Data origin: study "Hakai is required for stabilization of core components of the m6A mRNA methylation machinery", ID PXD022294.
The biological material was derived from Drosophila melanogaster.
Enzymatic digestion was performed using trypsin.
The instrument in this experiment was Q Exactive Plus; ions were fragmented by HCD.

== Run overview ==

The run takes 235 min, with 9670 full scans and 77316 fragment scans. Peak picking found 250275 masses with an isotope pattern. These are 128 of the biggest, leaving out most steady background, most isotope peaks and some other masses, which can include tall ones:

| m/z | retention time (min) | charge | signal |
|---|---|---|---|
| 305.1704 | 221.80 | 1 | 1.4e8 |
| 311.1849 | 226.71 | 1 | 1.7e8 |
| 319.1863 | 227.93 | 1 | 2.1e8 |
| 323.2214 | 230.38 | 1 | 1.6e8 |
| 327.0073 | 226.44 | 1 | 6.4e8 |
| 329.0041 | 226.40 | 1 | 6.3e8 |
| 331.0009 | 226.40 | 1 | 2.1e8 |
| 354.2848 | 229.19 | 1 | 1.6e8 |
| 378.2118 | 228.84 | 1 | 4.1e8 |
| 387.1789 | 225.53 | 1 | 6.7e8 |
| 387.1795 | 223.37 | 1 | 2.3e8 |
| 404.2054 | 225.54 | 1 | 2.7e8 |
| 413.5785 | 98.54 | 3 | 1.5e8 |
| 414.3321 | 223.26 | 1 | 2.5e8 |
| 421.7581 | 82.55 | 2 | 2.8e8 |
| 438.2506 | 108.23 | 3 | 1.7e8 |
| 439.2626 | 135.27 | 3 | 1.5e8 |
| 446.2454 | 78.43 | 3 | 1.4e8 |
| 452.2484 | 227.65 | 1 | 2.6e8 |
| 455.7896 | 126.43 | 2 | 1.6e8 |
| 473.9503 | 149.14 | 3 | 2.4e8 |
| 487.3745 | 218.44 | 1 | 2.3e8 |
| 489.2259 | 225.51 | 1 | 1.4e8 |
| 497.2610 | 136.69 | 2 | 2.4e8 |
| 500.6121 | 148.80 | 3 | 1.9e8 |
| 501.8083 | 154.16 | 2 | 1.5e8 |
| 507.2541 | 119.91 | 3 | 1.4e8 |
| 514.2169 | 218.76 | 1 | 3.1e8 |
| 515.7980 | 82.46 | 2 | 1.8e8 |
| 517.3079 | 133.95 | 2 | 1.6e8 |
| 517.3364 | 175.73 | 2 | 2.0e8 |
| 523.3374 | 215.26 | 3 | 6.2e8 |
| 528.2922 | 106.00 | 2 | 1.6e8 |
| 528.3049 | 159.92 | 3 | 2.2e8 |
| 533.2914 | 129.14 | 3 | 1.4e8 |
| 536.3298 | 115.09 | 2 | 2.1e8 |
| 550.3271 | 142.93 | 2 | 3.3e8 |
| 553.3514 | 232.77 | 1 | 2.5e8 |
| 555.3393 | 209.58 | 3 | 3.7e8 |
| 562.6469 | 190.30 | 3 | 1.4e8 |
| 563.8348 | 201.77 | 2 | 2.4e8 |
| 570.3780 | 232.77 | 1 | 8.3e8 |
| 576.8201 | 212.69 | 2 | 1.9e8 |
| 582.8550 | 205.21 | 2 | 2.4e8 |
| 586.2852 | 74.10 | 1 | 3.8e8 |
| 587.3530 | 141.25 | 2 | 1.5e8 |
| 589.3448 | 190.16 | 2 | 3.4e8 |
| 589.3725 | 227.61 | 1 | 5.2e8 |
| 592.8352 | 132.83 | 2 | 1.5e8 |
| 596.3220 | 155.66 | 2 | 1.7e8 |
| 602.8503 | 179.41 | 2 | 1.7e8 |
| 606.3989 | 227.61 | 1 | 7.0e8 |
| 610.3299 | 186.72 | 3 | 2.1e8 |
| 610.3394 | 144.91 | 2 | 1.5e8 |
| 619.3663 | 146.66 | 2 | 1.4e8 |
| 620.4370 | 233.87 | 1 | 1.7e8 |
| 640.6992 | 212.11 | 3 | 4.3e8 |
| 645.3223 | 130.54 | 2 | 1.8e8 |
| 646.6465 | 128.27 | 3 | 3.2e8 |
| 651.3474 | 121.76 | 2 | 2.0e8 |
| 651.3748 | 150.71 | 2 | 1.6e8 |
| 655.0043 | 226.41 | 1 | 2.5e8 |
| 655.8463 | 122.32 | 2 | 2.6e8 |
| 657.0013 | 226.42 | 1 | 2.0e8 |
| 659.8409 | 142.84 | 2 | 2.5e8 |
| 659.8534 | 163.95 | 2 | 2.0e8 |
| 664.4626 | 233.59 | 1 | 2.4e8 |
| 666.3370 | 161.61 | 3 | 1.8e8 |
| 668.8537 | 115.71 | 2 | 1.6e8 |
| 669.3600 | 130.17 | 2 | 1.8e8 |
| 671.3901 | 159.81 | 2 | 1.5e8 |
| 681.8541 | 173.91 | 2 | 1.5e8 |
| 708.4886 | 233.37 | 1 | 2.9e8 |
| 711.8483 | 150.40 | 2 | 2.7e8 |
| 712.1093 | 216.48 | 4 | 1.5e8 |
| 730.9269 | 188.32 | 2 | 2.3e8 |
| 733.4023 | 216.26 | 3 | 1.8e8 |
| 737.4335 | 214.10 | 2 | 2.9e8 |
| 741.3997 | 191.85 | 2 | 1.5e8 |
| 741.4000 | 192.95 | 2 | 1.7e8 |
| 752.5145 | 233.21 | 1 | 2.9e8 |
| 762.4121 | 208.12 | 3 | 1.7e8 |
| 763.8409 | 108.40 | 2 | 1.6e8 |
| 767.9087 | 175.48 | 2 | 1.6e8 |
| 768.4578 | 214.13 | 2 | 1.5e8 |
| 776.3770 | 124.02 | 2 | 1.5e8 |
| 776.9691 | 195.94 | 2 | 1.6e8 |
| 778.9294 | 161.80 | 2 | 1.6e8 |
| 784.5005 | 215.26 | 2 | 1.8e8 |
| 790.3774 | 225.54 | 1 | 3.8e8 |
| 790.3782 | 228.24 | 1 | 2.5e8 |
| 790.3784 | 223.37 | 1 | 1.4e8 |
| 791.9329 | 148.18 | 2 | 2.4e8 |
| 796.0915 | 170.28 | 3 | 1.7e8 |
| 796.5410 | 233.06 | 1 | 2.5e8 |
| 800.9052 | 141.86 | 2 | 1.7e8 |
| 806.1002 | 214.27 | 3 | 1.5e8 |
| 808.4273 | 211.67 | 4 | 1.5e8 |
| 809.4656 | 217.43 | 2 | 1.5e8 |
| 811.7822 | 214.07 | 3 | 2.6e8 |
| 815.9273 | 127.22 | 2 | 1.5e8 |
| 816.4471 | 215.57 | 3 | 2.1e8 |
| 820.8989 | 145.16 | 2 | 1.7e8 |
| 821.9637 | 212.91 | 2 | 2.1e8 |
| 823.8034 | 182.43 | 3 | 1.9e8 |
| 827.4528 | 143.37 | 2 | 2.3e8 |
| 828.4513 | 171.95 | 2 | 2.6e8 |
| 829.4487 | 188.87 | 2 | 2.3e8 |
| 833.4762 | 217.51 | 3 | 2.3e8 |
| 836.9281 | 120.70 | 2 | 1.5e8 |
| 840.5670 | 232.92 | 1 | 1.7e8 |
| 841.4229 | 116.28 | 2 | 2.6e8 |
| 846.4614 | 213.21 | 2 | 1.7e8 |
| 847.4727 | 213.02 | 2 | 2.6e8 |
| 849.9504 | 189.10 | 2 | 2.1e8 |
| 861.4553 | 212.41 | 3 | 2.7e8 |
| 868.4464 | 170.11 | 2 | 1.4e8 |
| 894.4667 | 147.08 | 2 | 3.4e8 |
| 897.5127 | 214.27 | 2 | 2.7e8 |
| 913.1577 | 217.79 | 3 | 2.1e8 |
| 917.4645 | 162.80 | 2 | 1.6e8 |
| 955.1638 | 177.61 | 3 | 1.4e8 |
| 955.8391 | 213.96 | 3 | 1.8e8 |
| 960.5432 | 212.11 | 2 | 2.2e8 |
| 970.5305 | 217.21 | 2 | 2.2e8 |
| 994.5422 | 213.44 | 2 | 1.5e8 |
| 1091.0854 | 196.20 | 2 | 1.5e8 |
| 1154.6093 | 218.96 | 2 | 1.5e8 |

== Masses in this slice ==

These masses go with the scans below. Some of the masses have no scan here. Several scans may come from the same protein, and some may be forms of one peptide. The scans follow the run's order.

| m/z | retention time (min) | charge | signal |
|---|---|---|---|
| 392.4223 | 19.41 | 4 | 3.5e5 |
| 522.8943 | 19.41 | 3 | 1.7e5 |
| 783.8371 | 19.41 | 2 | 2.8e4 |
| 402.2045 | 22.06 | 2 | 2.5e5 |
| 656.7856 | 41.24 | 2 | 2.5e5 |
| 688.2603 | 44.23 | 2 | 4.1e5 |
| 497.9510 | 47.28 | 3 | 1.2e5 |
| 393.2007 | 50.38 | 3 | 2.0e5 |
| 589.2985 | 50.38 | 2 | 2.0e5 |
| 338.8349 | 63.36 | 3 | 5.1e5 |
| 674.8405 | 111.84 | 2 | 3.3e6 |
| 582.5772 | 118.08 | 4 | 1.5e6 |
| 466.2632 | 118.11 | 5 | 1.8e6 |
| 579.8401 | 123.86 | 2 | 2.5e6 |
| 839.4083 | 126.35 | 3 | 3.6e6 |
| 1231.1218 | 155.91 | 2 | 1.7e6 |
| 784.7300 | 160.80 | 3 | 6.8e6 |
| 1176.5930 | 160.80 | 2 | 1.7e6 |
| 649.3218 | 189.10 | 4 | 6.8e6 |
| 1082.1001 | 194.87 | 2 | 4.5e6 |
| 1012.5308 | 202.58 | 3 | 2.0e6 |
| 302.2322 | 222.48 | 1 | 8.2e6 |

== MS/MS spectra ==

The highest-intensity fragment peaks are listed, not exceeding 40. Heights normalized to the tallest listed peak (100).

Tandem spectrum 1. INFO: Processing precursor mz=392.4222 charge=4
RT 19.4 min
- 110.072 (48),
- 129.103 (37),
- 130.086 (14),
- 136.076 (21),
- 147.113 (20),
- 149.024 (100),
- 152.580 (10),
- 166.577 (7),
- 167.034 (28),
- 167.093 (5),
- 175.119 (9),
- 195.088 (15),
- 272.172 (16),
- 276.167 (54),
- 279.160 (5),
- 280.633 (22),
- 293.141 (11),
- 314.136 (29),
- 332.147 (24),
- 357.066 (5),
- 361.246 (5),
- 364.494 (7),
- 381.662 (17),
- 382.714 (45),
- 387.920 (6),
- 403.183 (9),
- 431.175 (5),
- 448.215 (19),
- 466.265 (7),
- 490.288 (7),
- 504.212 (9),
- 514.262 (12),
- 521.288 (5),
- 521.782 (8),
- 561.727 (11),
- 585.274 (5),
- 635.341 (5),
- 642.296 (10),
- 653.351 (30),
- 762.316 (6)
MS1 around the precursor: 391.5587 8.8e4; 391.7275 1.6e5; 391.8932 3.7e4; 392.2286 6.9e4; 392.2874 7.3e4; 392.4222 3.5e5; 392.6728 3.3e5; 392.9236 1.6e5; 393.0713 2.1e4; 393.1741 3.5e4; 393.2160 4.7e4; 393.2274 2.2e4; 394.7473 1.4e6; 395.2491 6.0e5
Rank 1: HGHLDSDYGHGDTR
Chance of being right: 99%
Not ruled out: none in contention
Protein: Breast carcinoma-amplified sequence 3 homolog (rudhira, Q8SY41)
Assigned peaks: 110.07 immonium H | 136.08 immonium Y | 166.58 b3^2+ | 167.09 a2 | 175.12 y1 | 195.09 b2 | 276.17 y2 | 280.63 b5^2+ | 293.14 y5^2+ | 314.14 b3-18 | 332.15 b3 | 381.66 b7^2+ | 387.92 prec-18^4+ | 403.18 y7^2+ | 431.18 b12^3+ | 448.22 y4 | 504.21 y9^2+ | 561.73 y10^2+ | 585.27 y5 | 642.30 y6 | 762.32 b7

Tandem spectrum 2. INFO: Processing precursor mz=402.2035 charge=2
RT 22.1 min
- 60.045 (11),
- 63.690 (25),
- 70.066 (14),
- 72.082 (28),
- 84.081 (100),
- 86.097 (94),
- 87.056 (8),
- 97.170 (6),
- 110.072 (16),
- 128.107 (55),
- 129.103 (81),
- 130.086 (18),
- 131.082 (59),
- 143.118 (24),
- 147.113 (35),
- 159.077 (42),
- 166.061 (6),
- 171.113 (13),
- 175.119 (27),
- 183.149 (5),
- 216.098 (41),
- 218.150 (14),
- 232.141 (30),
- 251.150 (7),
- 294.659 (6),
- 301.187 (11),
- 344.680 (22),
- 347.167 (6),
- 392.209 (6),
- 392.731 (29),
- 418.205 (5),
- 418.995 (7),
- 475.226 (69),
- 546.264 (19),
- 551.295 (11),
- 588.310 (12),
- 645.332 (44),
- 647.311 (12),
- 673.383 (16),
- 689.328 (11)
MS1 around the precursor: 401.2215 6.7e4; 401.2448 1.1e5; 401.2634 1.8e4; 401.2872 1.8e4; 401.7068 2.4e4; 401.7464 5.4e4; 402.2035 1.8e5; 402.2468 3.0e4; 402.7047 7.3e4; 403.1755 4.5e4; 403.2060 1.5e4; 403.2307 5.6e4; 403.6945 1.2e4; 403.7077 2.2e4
Rank 1: SAGLGADGR
Chance of being right: 99%
Not ruled out: none in contention
Protein: Breast carcinoma-amplified sequence 3 homolog (rudhira, Q8SY41)
Assigned peaks: 60.05 a1 | 86.10 immonium L/I | 131.08 a2 | 143.12 int(GL-28) | 159.08 b2 | 171.11 int(GL) | 175.12 y1 | 216.10 b3 | 232.14 y2 | 294.66 y6^2+ | 347.17 y3 | 418.21 y4 | 475.23 y5 | 588.31 y6 | 645.33 y7

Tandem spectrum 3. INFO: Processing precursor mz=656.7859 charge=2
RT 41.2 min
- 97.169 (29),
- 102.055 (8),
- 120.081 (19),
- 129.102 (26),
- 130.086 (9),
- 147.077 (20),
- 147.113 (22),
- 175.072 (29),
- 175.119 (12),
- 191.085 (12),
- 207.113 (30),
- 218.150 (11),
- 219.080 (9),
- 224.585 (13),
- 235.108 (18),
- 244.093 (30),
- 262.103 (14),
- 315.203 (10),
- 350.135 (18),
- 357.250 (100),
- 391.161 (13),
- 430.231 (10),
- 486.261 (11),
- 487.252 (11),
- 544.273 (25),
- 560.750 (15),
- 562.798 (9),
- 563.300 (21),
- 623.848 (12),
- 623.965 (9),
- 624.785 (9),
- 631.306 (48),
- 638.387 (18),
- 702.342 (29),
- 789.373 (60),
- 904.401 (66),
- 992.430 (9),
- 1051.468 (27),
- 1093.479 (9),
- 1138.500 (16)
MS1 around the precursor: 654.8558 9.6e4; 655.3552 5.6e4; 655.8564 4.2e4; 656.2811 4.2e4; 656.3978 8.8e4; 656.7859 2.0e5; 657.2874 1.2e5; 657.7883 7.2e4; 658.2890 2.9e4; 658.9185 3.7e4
Rank 1: SSSFDSASGGPDAK
Chance of being right: 99%
Not ruled out: none in contention
Protein: Breast carcinoma-amplified sequence 3 homolog (rudhira, Q8SY41)
Assigned peaks: 120.08 immonium F | 129.10 y1-18 | 130.09 y1-17 | 147.08 a2 | 147.11 y1 | 175.07 b2 | 207.11 int(SF-28) | 218.15 y2 | 235.11 int(SF) | 244.09 b3-18 | 262.10 b3 | 350.14 int(SFD) | 391.16 b4-18 | 430.23 y4 | 487.25 y5 | 544.27 y6 | 560.75 y12-18^2+ | 631.31 y7 | 702.34 y8 | 789.37 y9 | 904.40 y10 | 1051.47 y11 | 1138.50 y12

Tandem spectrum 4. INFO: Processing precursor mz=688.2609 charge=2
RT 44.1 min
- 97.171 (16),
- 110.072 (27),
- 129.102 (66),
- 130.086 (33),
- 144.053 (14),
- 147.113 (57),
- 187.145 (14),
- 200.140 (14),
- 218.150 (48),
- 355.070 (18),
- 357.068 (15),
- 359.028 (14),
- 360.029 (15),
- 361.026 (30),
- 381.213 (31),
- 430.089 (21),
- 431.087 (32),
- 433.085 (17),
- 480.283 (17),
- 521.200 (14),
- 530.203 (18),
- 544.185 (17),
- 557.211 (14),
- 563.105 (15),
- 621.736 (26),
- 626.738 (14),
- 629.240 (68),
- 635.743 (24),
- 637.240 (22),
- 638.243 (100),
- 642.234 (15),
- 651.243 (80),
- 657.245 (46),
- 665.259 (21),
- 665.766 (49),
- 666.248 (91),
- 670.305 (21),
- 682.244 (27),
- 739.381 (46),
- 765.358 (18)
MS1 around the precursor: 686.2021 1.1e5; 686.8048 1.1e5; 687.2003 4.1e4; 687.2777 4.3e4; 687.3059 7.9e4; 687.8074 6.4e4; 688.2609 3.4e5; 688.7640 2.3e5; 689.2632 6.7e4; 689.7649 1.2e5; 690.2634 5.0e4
Rank 1: unassigned

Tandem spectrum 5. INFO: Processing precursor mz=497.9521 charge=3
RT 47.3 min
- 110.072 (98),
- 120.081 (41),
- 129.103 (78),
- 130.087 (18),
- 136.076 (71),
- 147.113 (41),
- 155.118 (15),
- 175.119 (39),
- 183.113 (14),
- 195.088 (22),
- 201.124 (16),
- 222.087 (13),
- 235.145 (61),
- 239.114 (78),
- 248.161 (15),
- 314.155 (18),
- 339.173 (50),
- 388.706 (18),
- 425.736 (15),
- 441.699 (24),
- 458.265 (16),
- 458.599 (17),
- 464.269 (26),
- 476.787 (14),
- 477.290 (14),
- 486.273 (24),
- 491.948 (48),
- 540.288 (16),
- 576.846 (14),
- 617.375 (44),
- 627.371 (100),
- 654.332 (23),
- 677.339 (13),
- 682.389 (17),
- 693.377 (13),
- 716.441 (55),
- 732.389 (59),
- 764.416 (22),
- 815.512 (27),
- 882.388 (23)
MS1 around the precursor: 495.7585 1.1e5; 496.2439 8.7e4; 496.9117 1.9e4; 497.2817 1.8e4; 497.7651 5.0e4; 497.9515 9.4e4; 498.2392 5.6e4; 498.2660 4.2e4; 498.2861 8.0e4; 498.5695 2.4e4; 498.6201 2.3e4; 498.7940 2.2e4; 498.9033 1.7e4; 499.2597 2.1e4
Rank 1: THTSLHVVNKLSR
Chance of being right: 99%
Not ruled out: none in contention
Protein: Breast carcinoma-amplified sequence 3 homolog (rudhira, Q8SY41)
Assigned peaks: 110.07 immonium H | 175.12 y1 | 183.11 int(SL-18) | 201.12 int(SL) | 239.11 b2 | 339.17 b6^2+ | 388.71 b7^2+ | 464.27 y12^3+ | 476.79 y8^2+ | 477.29 y8^2+ 13C | 491.95 prec-18^3+ | 576.85 y10^2+ | 617.38 y5 | 627.37 y11^2+ | 677.34 b6 | 716.44 y6 | 815.51 y7

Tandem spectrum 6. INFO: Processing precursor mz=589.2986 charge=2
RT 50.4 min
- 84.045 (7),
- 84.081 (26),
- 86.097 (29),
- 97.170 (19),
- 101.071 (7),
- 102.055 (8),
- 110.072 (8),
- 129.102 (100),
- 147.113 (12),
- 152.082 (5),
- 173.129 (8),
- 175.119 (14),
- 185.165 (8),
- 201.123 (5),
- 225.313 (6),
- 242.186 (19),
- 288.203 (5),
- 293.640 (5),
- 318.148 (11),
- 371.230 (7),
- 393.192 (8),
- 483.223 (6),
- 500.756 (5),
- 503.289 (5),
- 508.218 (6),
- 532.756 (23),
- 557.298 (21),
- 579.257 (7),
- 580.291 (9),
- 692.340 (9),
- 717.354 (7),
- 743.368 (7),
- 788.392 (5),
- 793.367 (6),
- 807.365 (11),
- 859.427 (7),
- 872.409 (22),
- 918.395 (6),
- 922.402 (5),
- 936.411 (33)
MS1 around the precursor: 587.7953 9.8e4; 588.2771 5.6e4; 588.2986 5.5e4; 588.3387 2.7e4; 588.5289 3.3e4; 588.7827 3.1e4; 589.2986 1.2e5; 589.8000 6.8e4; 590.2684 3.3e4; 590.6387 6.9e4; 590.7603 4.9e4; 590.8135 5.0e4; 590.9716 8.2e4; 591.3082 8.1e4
Rank 1: LKEDLADAM(ox)R
Chance of being right: 99%
Not ruled out: none in contention
Protein: Breast carcinoma-amplified sequence 3 homolog (rudhira, Q8SY41)
Assigned peaks: 84.05 immonium E-18 | 84.08 immonium K-17 | 86.10 immonium L/I | 102.06 immonium E | 175.12 y1 | 242.19 b2 | 371.23 b3 | 393.19 y3 | 500.76 y9-64^2+ | 508.22 y4 | 532.76 y9^2+ | 557.30 prec-64^2+ | 579.26 y5 | 580.29 prec-18^2+ | 692.34 y6 | 743.37 y7-64 | 807.37 y7 | 872.41 y8-64 | 918.40 y8-18 | 936.41 y8

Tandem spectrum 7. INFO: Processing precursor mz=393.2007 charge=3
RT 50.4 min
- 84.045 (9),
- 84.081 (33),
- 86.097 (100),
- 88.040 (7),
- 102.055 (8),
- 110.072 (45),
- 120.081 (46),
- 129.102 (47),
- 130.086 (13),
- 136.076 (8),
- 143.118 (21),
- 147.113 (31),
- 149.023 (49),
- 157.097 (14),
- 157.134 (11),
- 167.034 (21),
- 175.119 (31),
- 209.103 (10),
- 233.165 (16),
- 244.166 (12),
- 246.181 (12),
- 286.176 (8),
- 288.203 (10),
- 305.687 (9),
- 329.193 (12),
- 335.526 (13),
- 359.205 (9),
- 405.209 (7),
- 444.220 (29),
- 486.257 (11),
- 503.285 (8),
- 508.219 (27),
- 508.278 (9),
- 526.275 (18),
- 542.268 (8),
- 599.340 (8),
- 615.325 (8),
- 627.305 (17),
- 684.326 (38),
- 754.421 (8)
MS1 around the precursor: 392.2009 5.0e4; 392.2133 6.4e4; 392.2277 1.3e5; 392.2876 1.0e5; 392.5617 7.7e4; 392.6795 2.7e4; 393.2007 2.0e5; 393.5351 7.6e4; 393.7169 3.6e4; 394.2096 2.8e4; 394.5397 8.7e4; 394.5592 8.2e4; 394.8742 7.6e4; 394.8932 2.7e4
Rank 1: LKEDLADAM(ox)R
Chance of being right: 90%
Not ruled out: none in contention
Protein: Breast carcinoma-amplified sequence 3 homolog (rudhira, Q8SY41)
Assigned peaks: 84.05 immonium E-18 | 84.08 immonium K-17 | 86.10 immonium L/I | 88.04 immonium D | 102.06 immonium E | 175.12 y1 | 329.19 y3-64 | 444.22 y4-64 | 486.26 b4 | 508.22 y4 | 599.34 b5

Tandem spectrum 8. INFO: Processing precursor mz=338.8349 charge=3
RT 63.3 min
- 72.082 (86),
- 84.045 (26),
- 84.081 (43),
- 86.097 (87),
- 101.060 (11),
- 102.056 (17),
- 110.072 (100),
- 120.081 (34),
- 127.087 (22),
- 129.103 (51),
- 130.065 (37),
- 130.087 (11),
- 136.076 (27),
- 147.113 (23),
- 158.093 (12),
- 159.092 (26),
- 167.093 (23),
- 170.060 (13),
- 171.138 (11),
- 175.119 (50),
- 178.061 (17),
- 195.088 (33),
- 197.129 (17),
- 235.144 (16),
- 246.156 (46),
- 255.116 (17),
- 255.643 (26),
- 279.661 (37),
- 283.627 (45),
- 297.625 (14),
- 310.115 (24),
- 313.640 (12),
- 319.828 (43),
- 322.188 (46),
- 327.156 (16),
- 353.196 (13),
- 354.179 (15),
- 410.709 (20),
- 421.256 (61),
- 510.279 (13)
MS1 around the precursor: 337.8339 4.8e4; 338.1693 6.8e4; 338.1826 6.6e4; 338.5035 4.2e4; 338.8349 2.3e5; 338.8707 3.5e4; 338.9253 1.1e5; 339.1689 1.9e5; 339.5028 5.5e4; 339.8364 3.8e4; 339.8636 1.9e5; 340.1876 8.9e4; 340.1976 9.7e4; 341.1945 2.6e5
Rank 1: GHDFHVFR
Chance of being right: 99%
Not ruled out: none in contention
Protein: Breast carcinoma-amplified sequence 3 homolog (rudhira, Q8SY41)
Assigned peaks: 72.08 immonium V | 110.07 immonium H | 120.08 immonium F | 158.09 y1-17 | 167.09 a2 | 175.12 y1 | 195.09 b2 | 279.66 y4^2+ | 297.63 b5^2+ | 310.12 b3 | 319.83 y7^3+ | 322.19 y2 | 353.20 y5^2+ | 410.71 y6^2+ | 421.26 y3

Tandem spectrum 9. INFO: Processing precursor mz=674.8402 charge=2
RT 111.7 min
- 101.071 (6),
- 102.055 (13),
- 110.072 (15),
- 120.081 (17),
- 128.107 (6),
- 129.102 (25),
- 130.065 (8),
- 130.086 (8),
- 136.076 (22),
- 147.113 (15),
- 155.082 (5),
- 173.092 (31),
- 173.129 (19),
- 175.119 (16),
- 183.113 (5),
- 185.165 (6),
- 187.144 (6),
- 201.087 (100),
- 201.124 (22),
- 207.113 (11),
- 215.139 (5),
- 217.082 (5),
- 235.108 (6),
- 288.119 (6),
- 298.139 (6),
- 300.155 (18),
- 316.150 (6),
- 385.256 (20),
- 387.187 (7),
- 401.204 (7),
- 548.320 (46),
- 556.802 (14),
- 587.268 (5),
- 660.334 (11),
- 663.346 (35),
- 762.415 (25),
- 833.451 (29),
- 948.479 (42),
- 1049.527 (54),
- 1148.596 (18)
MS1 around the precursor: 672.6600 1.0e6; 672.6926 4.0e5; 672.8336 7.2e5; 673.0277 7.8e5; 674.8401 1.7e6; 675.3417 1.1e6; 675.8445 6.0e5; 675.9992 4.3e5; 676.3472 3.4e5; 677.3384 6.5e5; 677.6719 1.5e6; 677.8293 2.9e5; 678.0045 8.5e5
Rank 1: AEVTDAVDYPIR
Chance of being right: 99%
Not ruled out: none in contention
Protein: Breast carcinoma-amplified sequence 3 homolog (rudhira, Q8SY41)
Assigned peaks: 102.06 immonium E | 136.08 immonium Y | 173.09 a2 | 173.13 int(VT-28) | 175.12 y1 | 183.11 int(VT-18) | 201.09 b2 | 201.12 int(VT) | 217.08 int(TD) | 288.12 int(TDA) | 298.14 int(VTD-18) | 300.16 b3 | 316.15 int(VTD) | 385.26 y3 | 387.19 int(VTDA) | 401.20 b4 | 548.32 y4 | 587.27 b6 | 663.35 y5 | 762.42 y6 | 833.45 y7 | 948.48 y8 | 1049.53 y9 | 1148.60 y10

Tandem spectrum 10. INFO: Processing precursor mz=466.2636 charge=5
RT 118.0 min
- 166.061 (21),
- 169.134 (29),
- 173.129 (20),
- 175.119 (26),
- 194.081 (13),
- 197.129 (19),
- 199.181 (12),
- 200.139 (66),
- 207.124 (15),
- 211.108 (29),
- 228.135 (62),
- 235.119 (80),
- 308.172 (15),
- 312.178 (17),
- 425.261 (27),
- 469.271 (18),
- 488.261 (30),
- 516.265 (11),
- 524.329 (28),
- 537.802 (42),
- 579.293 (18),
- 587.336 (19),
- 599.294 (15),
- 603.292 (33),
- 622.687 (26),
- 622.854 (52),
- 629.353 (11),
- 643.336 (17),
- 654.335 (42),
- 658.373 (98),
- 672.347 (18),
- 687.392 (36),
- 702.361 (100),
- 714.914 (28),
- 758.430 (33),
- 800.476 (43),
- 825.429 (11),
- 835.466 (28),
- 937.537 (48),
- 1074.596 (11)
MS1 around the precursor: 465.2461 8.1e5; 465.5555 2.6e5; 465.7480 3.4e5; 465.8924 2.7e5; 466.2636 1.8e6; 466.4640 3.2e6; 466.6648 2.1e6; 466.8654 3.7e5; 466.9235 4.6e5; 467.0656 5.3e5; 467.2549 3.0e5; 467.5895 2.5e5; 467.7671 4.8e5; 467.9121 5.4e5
Rank 1: VQPHPVGPSLAAVHHLYVLHR
Chance of being right: 99%
Not ruled out: none in contention
Protein: Breast carcinoma-amplified sequence 3 homolog (rudhira, Q8SY41)
Assigned peaks: 169.13 int(PV-28) | 175.12 y1 | 197.13 int(PV) | 200.14 a2 | 207.12 int(PH-28) | 211.11 b2-17 | 228.14 b2 | 235.12 int(PH) | 308.17 int(AVH) | 312.18 y2 | 425.26 y3 | 469.27 y7^2+ | 488.26 int(PHPVG) | 524.33 y4 | 537.80 y8^2+ | 587.34 y9^2+ | 622.69 y17^3+ | 622.85 y10^2+ | 658.37 b6 | 687.39 y5 | 714.91 y12^2+ | 758.43 y13^2+ | 800.48 y6 | 835.47 y15^2+ | 937.54 y7 | 1074.60 y8

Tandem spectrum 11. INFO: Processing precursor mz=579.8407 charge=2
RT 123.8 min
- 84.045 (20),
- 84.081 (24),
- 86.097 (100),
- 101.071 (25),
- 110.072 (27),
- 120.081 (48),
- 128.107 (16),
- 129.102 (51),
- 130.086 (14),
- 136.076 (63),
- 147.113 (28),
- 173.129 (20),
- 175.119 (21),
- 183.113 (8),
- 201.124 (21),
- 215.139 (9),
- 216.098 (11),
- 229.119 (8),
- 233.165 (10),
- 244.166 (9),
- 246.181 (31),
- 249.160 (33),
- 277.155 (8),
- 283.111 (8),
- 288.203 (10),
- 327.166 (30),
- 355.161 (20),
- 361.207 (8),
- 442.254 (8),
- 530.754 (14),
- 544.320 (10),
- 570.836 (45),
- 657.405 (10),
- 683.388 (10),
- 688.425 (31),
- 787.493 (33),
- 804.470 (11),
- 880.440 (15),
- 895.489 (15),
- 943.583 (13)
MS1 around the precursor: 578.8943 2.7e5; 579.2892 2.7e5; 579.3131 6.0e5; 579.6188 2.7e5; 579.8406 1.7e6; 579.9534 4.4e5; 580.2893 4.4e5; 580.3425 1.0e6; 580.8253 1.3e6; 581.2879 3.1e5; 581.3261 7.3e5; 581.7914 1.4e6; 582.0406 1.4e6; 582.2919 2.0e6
Rank 1: QSGVVTIIDVK
Chance of being right: 99%
Not ruled out: none in contention
Protein: Breast carcinoma-amplified sequence 3 homolog (rudhira, Q8SY41)
Assigned peaks: 84.05 immonium Q-17 | 84.08 immonium K-17 | 86.10 immonium L/I | 101.07 a1 | 129.10 y1-18 | 130.09 y1-17 | 147.11 y1 | 173.13 int(VT-28) | 183.11 int(VT-18) | 201.12 int(VT) | 215.14 int(TI) | 216.10 b2 | 229.12 int(ID) | 246.18 y2 | 355.16 b4-17 | 361.21 y3 | 570.84 prec-18^2+ | 688.43 y6 | 787.49 y7 | 895.49 b9-18 | 943.58 y9

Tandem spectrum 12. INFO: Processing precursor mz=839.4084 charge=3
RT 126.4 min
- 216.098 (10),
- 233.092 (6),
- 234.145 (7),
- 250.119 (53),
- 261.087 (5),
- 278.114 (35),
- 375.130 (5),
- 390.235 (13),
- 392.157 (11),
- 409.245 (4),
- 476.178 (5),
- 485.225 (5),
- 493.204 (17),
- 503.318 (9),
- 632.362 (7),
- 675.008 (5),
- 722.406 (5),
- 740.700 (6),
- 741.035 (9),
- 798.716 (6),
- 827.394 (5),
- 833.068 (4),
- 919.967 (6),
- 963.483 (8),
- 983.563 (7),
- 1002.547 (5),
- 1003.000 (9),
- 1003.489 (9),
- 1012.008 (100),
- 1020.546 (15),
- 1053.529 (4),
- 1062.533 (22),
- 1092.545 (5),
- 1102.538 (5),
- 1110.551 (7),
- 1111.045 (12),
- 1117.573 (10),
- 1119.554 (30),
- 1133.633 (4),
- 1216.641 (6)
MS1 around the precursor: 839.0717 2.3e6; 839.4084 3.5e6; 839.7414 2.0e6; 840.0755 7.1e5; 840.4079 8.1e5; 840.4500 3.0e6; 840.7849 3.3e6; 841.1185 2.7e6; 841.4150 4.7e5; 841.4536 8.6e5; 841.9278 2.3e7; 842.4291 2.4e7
Rank 1: NYNTPSGSNLNHVDAEAVEIGVSK picked at isotope +1
Chance of being right: 99%
Not ruled out: none in contention
Protein: Breast carcinoma-amplified sequence 3 homolog (rudhira, Q8SY41)
Assigned peaks: 216.10 int(NT) | 234.15 y2 | 250.12 a2 | 261.09 b2-17 | 278.11 b2 | 375.13 b3-17 | 390.24 y4 | 392.16 b3 | 476.18 b4-17 | 493.20 b4 | 503.32 y5 | 632.36 y6 | 833.07 prec-18^3+ | 919.97 y18^2+ | 963.48 y19^2+ | 1002.55 y10 | 1003.00 y20-18^2+ | 1003.49 y20-17^2+ | 1012.01 y20^2+ | 1053.53 y21-18^2+ | 1062.53 y21^2+ | 1110.55 y22-18^2+ | 1111.05 y22-17^2+ | 1117.57 y11 | 1119.55 y22^2+ | 1216.64 y12

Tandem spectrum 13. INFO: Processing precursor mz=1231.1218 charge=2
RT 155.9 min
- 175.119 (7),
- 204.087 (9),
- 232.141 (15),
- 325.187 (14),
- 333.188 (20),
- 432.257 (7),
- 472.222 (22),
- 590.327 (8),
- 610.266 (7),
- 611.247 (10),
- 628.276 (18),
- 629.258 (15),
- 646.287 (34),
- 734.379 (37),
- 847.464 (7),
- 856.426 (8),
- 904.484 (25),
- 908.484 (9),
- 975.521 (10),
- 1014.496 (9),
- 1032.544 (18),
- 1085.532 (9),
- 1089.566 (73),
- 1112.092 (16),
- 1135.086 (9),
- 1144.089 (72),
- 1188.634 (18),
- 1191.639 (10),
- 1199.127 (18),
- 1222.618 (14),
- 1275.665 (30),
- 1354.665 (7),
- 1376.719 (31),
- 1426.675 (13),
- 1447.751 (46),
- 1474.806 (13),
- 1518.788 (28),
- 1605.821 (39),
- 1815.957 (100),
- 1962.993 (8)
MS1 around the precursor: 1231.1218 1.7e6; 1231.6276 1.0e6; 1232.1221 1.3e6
Rank 1: SSPLNM(ox)PLSAATSVGGAGIGSSAVTGR
Chance of being right: 99%
Not ruled out: none in contention
Protein: Breast carcinoma-amplified sequence 3 homolog (rudhira, Q8SY41)
Assigned peaks: 175.12 y1 | 232.14 y2 | 325.19 int(PLN) | 333.19 y3 | 432.26 y4 | 472.22 int(PLNM(ox)) | 590.33 y6 | 628.28 b6-18 | 629.26 b6-17 | 646.29 b6 | 734.38 y8 | 847.46 y9 | 856.43 b8 | 904.48 y10 | 908.48 y21^2+ | 975.52 y11 | 1014.50 b10 | 1032.54 y12 | 1085.53 b11 | 1089.57 y13 | 1112.09 y25-64^2+ | 1135.09 y25-18^2+ | 1144.09 y25^2+ | 1188.63 y14 | 1199.13 prec-64^2+ | 1222.62 prec-17^2+ | 1275.67 y15 | 1354.67 b14-18 | 1376.72 y16 | 1447.75 y17 | 1518.79 y18 | 1605.82 y19 | 1815.96 y21 | 1962.99 y22

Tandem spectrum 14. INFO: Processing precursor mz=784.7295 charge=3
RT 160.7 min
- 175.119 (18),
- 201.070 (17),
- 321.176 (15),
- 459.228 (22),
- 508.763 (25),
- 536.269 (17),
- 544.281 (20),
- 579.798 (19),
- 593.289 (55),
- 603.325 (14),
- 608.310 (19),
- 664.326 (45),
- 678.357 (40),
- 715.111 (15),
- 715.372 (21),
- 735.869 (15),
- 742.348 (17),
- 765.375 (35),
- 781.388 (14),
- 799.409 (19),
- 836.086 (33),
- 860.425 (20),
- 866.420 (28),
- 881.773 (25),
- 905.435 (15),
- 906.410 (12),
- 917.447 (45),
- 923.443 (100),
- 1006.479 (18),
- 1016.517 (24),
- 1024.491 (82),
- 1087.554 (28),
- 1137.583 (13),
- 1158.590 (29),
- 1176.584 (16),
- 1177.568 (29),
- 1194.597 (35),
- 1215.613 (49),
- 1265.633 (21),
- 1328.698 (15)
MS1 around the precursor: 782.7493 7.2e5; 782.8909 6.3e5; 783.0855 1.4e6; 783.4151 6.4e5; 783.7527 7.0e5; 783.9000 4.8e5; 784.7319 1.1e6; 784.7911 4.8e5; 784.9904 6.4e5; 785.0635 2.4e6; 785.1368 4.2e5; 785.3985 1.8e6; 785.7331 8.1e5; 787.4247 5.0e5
Rank 1: GLREFGEQVAAGLTGTTAGSGASSK
Chance of being right: 99%
Not ruled out: none in contention
Protein: Breast carcinoma-amplified sequence 3 homolog (rudhira, Q8SY41)
Assigned peaks: 321.18 y3 | 459.23 b8^2+ | 508.76 b9^2+ | 536.27 y6 | 544.28 b10^2+ | 579.80 b11^2+ | 593.29 y7 | 603.33 b5 | 608.31 b12^2+ | 664.33 y8 | 715.37 b14^2+ | 765.38 y9 | 866.42 y10 | 905.44 y11-18 | 906.41 y11-17 | 917.45 b8 | 923.44 y11 | 1006.48 y12-18 | 1016.52 b9 | 1024.49 y12 | 1087.55 b10 | 1137.58 y13 | 1158.59 b11 | 1176.58 y14-18 | 1177.57 y14-17 | 1194.60 y14 | 1215.61 b12 | 1265.63 y15 | 1328.70 b13

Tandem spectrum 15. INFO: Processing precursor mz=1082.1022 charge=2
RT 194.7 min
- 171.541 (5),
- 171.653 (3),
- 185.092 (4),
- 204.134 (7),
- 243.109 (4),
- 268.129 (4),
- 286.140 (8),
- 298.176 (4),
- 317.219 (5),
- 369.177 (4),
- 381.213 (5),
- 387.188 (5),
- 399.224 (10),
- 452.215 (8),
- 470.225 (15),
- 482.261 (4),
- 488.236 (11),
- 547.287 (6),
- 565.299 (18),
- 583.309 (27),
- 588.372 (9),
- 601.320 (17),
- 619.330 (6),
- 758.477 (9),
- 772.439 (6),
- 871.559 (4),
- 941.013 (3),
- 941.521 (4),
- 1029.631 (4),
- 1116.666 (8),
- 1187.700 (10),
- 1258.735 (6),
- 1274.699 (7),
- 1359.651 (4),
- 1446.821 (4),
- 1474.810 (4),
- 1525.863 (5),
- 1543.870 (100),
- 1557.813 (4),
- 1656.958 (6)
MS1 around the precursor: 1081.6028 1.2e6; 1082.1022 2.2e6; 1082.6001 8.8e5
Rank 1: TTTTTLPSTAASSALGLGTIIGK picked at isotope +1
Chance of being right: 99%
Not ruled out: none in contention
Protein: Breast carcinoma-amplified sequence 3 homolog (rudhira, Q8SY41)
Assigned peaks: 185.09 b2-18 | 204.13 y2 | 286.14 b3-18 | 298.18 int(LPS) | 317.22 y3 | 387.19 b4-18 | 399.22 int(TLPS) | 488.24 b5-18 | 588.37 y6 | 601.32 b6-18 | 619.33 b6 | 758.48 y8 | 772.44 y17^2+ | 871.56 y9 | 1029.63 y11 | 1116.67 y12 | 1187.70 y13 | 1258.74 y14 | 1446.82 y16 | 1525.86 y17-18 | 1543.87 y17 | 1656.96 y18

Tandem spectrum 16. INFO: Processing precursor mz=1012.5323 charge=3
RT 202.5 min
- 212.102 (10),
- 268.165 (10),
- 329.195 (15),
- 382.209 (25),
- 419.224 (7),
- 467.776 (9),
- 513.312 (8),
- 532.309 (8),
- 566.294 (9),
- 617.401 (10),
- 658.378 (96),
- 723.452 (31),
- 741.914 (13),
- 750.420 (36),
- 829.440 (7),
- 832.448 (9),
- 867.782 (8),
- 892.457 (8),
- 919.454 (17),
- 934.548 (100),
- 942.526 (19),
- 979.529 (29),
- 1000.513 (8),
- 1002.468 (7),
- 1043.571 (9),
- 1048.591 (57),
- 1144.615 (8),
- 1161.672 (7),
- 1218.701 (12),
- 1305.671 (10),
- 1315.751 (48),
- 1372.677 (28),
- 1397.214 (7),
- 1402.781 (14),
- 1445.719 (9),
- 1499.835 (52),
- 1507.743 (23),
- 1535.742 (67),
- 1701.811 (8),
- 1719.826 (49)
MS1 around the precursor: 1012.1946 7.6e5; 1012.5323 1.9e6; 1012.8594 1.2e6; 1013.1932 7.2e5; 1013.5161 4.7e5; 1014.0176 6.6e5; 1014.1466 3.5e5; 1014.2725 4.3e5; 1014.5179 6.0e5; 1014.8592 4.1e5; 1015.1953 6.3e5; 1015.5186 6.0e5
Rank 1: TLEDRLTITTC(nem)YPSPGINPNPIALGPR picked at isotope +1
Chance of being right: 99%
Not ruled out: none in contention
Protein: Breast carcinoma-amplified sequence 3 homolog (rudhira, Q8SY41)
Assigned peaks: 212.10 int(NP) | 268.17 int(PGI) | 329.20 y3 | 382.21 int(PGIN) | 467.78 y9^2+ | 513.31 y5 | 566.29 int(PSPGIN) | 658.38 y13^2+ | 723.45 y7 | 741.91 y15-17^2+ | 750.42 y15^2+ | 829.44 b7 | 934.55 y9 | 942.53 b8 | 1043.57 b9 | 1048.59 y10 | 1144.62 b10 | 1161.67 y11 | 1218.70 y12 | 1315.75 y13 | 1372.68 b11 | 1402.78 y14 | 1499.84 y15 | 1507.74 a12 | 1535.74 b12 | 1701.81 b14-18 | 1719.83 b14

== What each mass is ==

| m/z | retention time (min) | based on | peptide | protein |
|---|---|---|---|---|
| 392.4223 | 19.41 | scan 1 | HGHLDSDYGHGDTR | rudhira |
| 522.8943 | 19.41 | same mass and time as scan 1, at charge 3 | HGHLDSDYGHGDTR | rudhira |
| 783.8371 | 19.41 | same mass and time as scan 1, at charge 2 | HGHLDSDYGHGDTR | rudhira |
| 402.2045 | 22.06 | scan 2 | SAGLGADGR | rudhira |
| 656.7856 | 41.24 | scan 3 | SSSFDSASGGPDAK | rudhira |
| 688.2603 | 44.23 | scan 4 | unknown | - |
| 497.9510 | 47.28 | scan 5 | THTSLHVVNKLSR | rudhira |
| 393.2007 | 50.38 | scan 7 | LKEDLADAM(ox)R | rudhira |
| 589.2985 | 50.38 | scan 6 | LKEDLADAM(ox)R | rudhira |
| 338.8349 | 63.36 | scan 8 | GHDFHVFR | rudhira |
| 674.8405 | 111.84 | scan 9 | AEVTDAVDYPIR | rudhira |
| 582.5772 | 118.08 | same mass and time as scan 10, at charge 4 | VQPHPVGPSLAAVHHLYVLHR | rudhira |
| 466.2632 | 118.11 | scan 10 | VQPHPVGPSLAAVHHLYVLHR | rudhira |
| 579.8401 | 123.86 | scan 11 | QSGVVTIIDVK | rudhira |
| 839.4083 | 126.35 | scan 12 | NYNTPSGSNLNHVDAEAVEIGVSK picked at isotope +1 | rudhira |
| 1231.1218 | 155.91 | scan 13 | SSPLNM(ox)PLSAATSVGGAGIGSSAVTGR | rudhira |
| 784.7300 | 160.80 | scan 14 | GLREFGEQVAAGLTGTTAGSGASSK | rudhira |
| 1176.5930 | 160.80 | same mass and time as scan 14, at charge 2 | GLREFGEQVAAGLTGTTAGSGASSK | rudhira |
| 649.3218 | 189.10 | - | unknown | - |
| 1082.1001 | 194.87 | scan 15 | TTTTTLPSTAASSALGLGTIIGK picked at isotope +1 | rudhira |
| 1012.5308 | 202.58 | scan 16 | TLEDRLTITTC(nem)YPSPGINPNPIALGPR picked at isotope +1 | rudhira |
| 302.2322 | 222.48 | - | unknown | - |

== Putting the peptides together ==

- Scans 1, 2, 3, 5, 6, 7, 8, 9, 10, 11, 12, 13, 14, 15 and 16: 14 peptides of Breast carcinoma-amplified sequence 3 homolog (rudhira, Q8SY41). These scans cover residues 276-302, 343-392, 449-477, 521-533, 537-545, 799-845, 848-874, 903-926 and 992-1003 of its 1122 residues.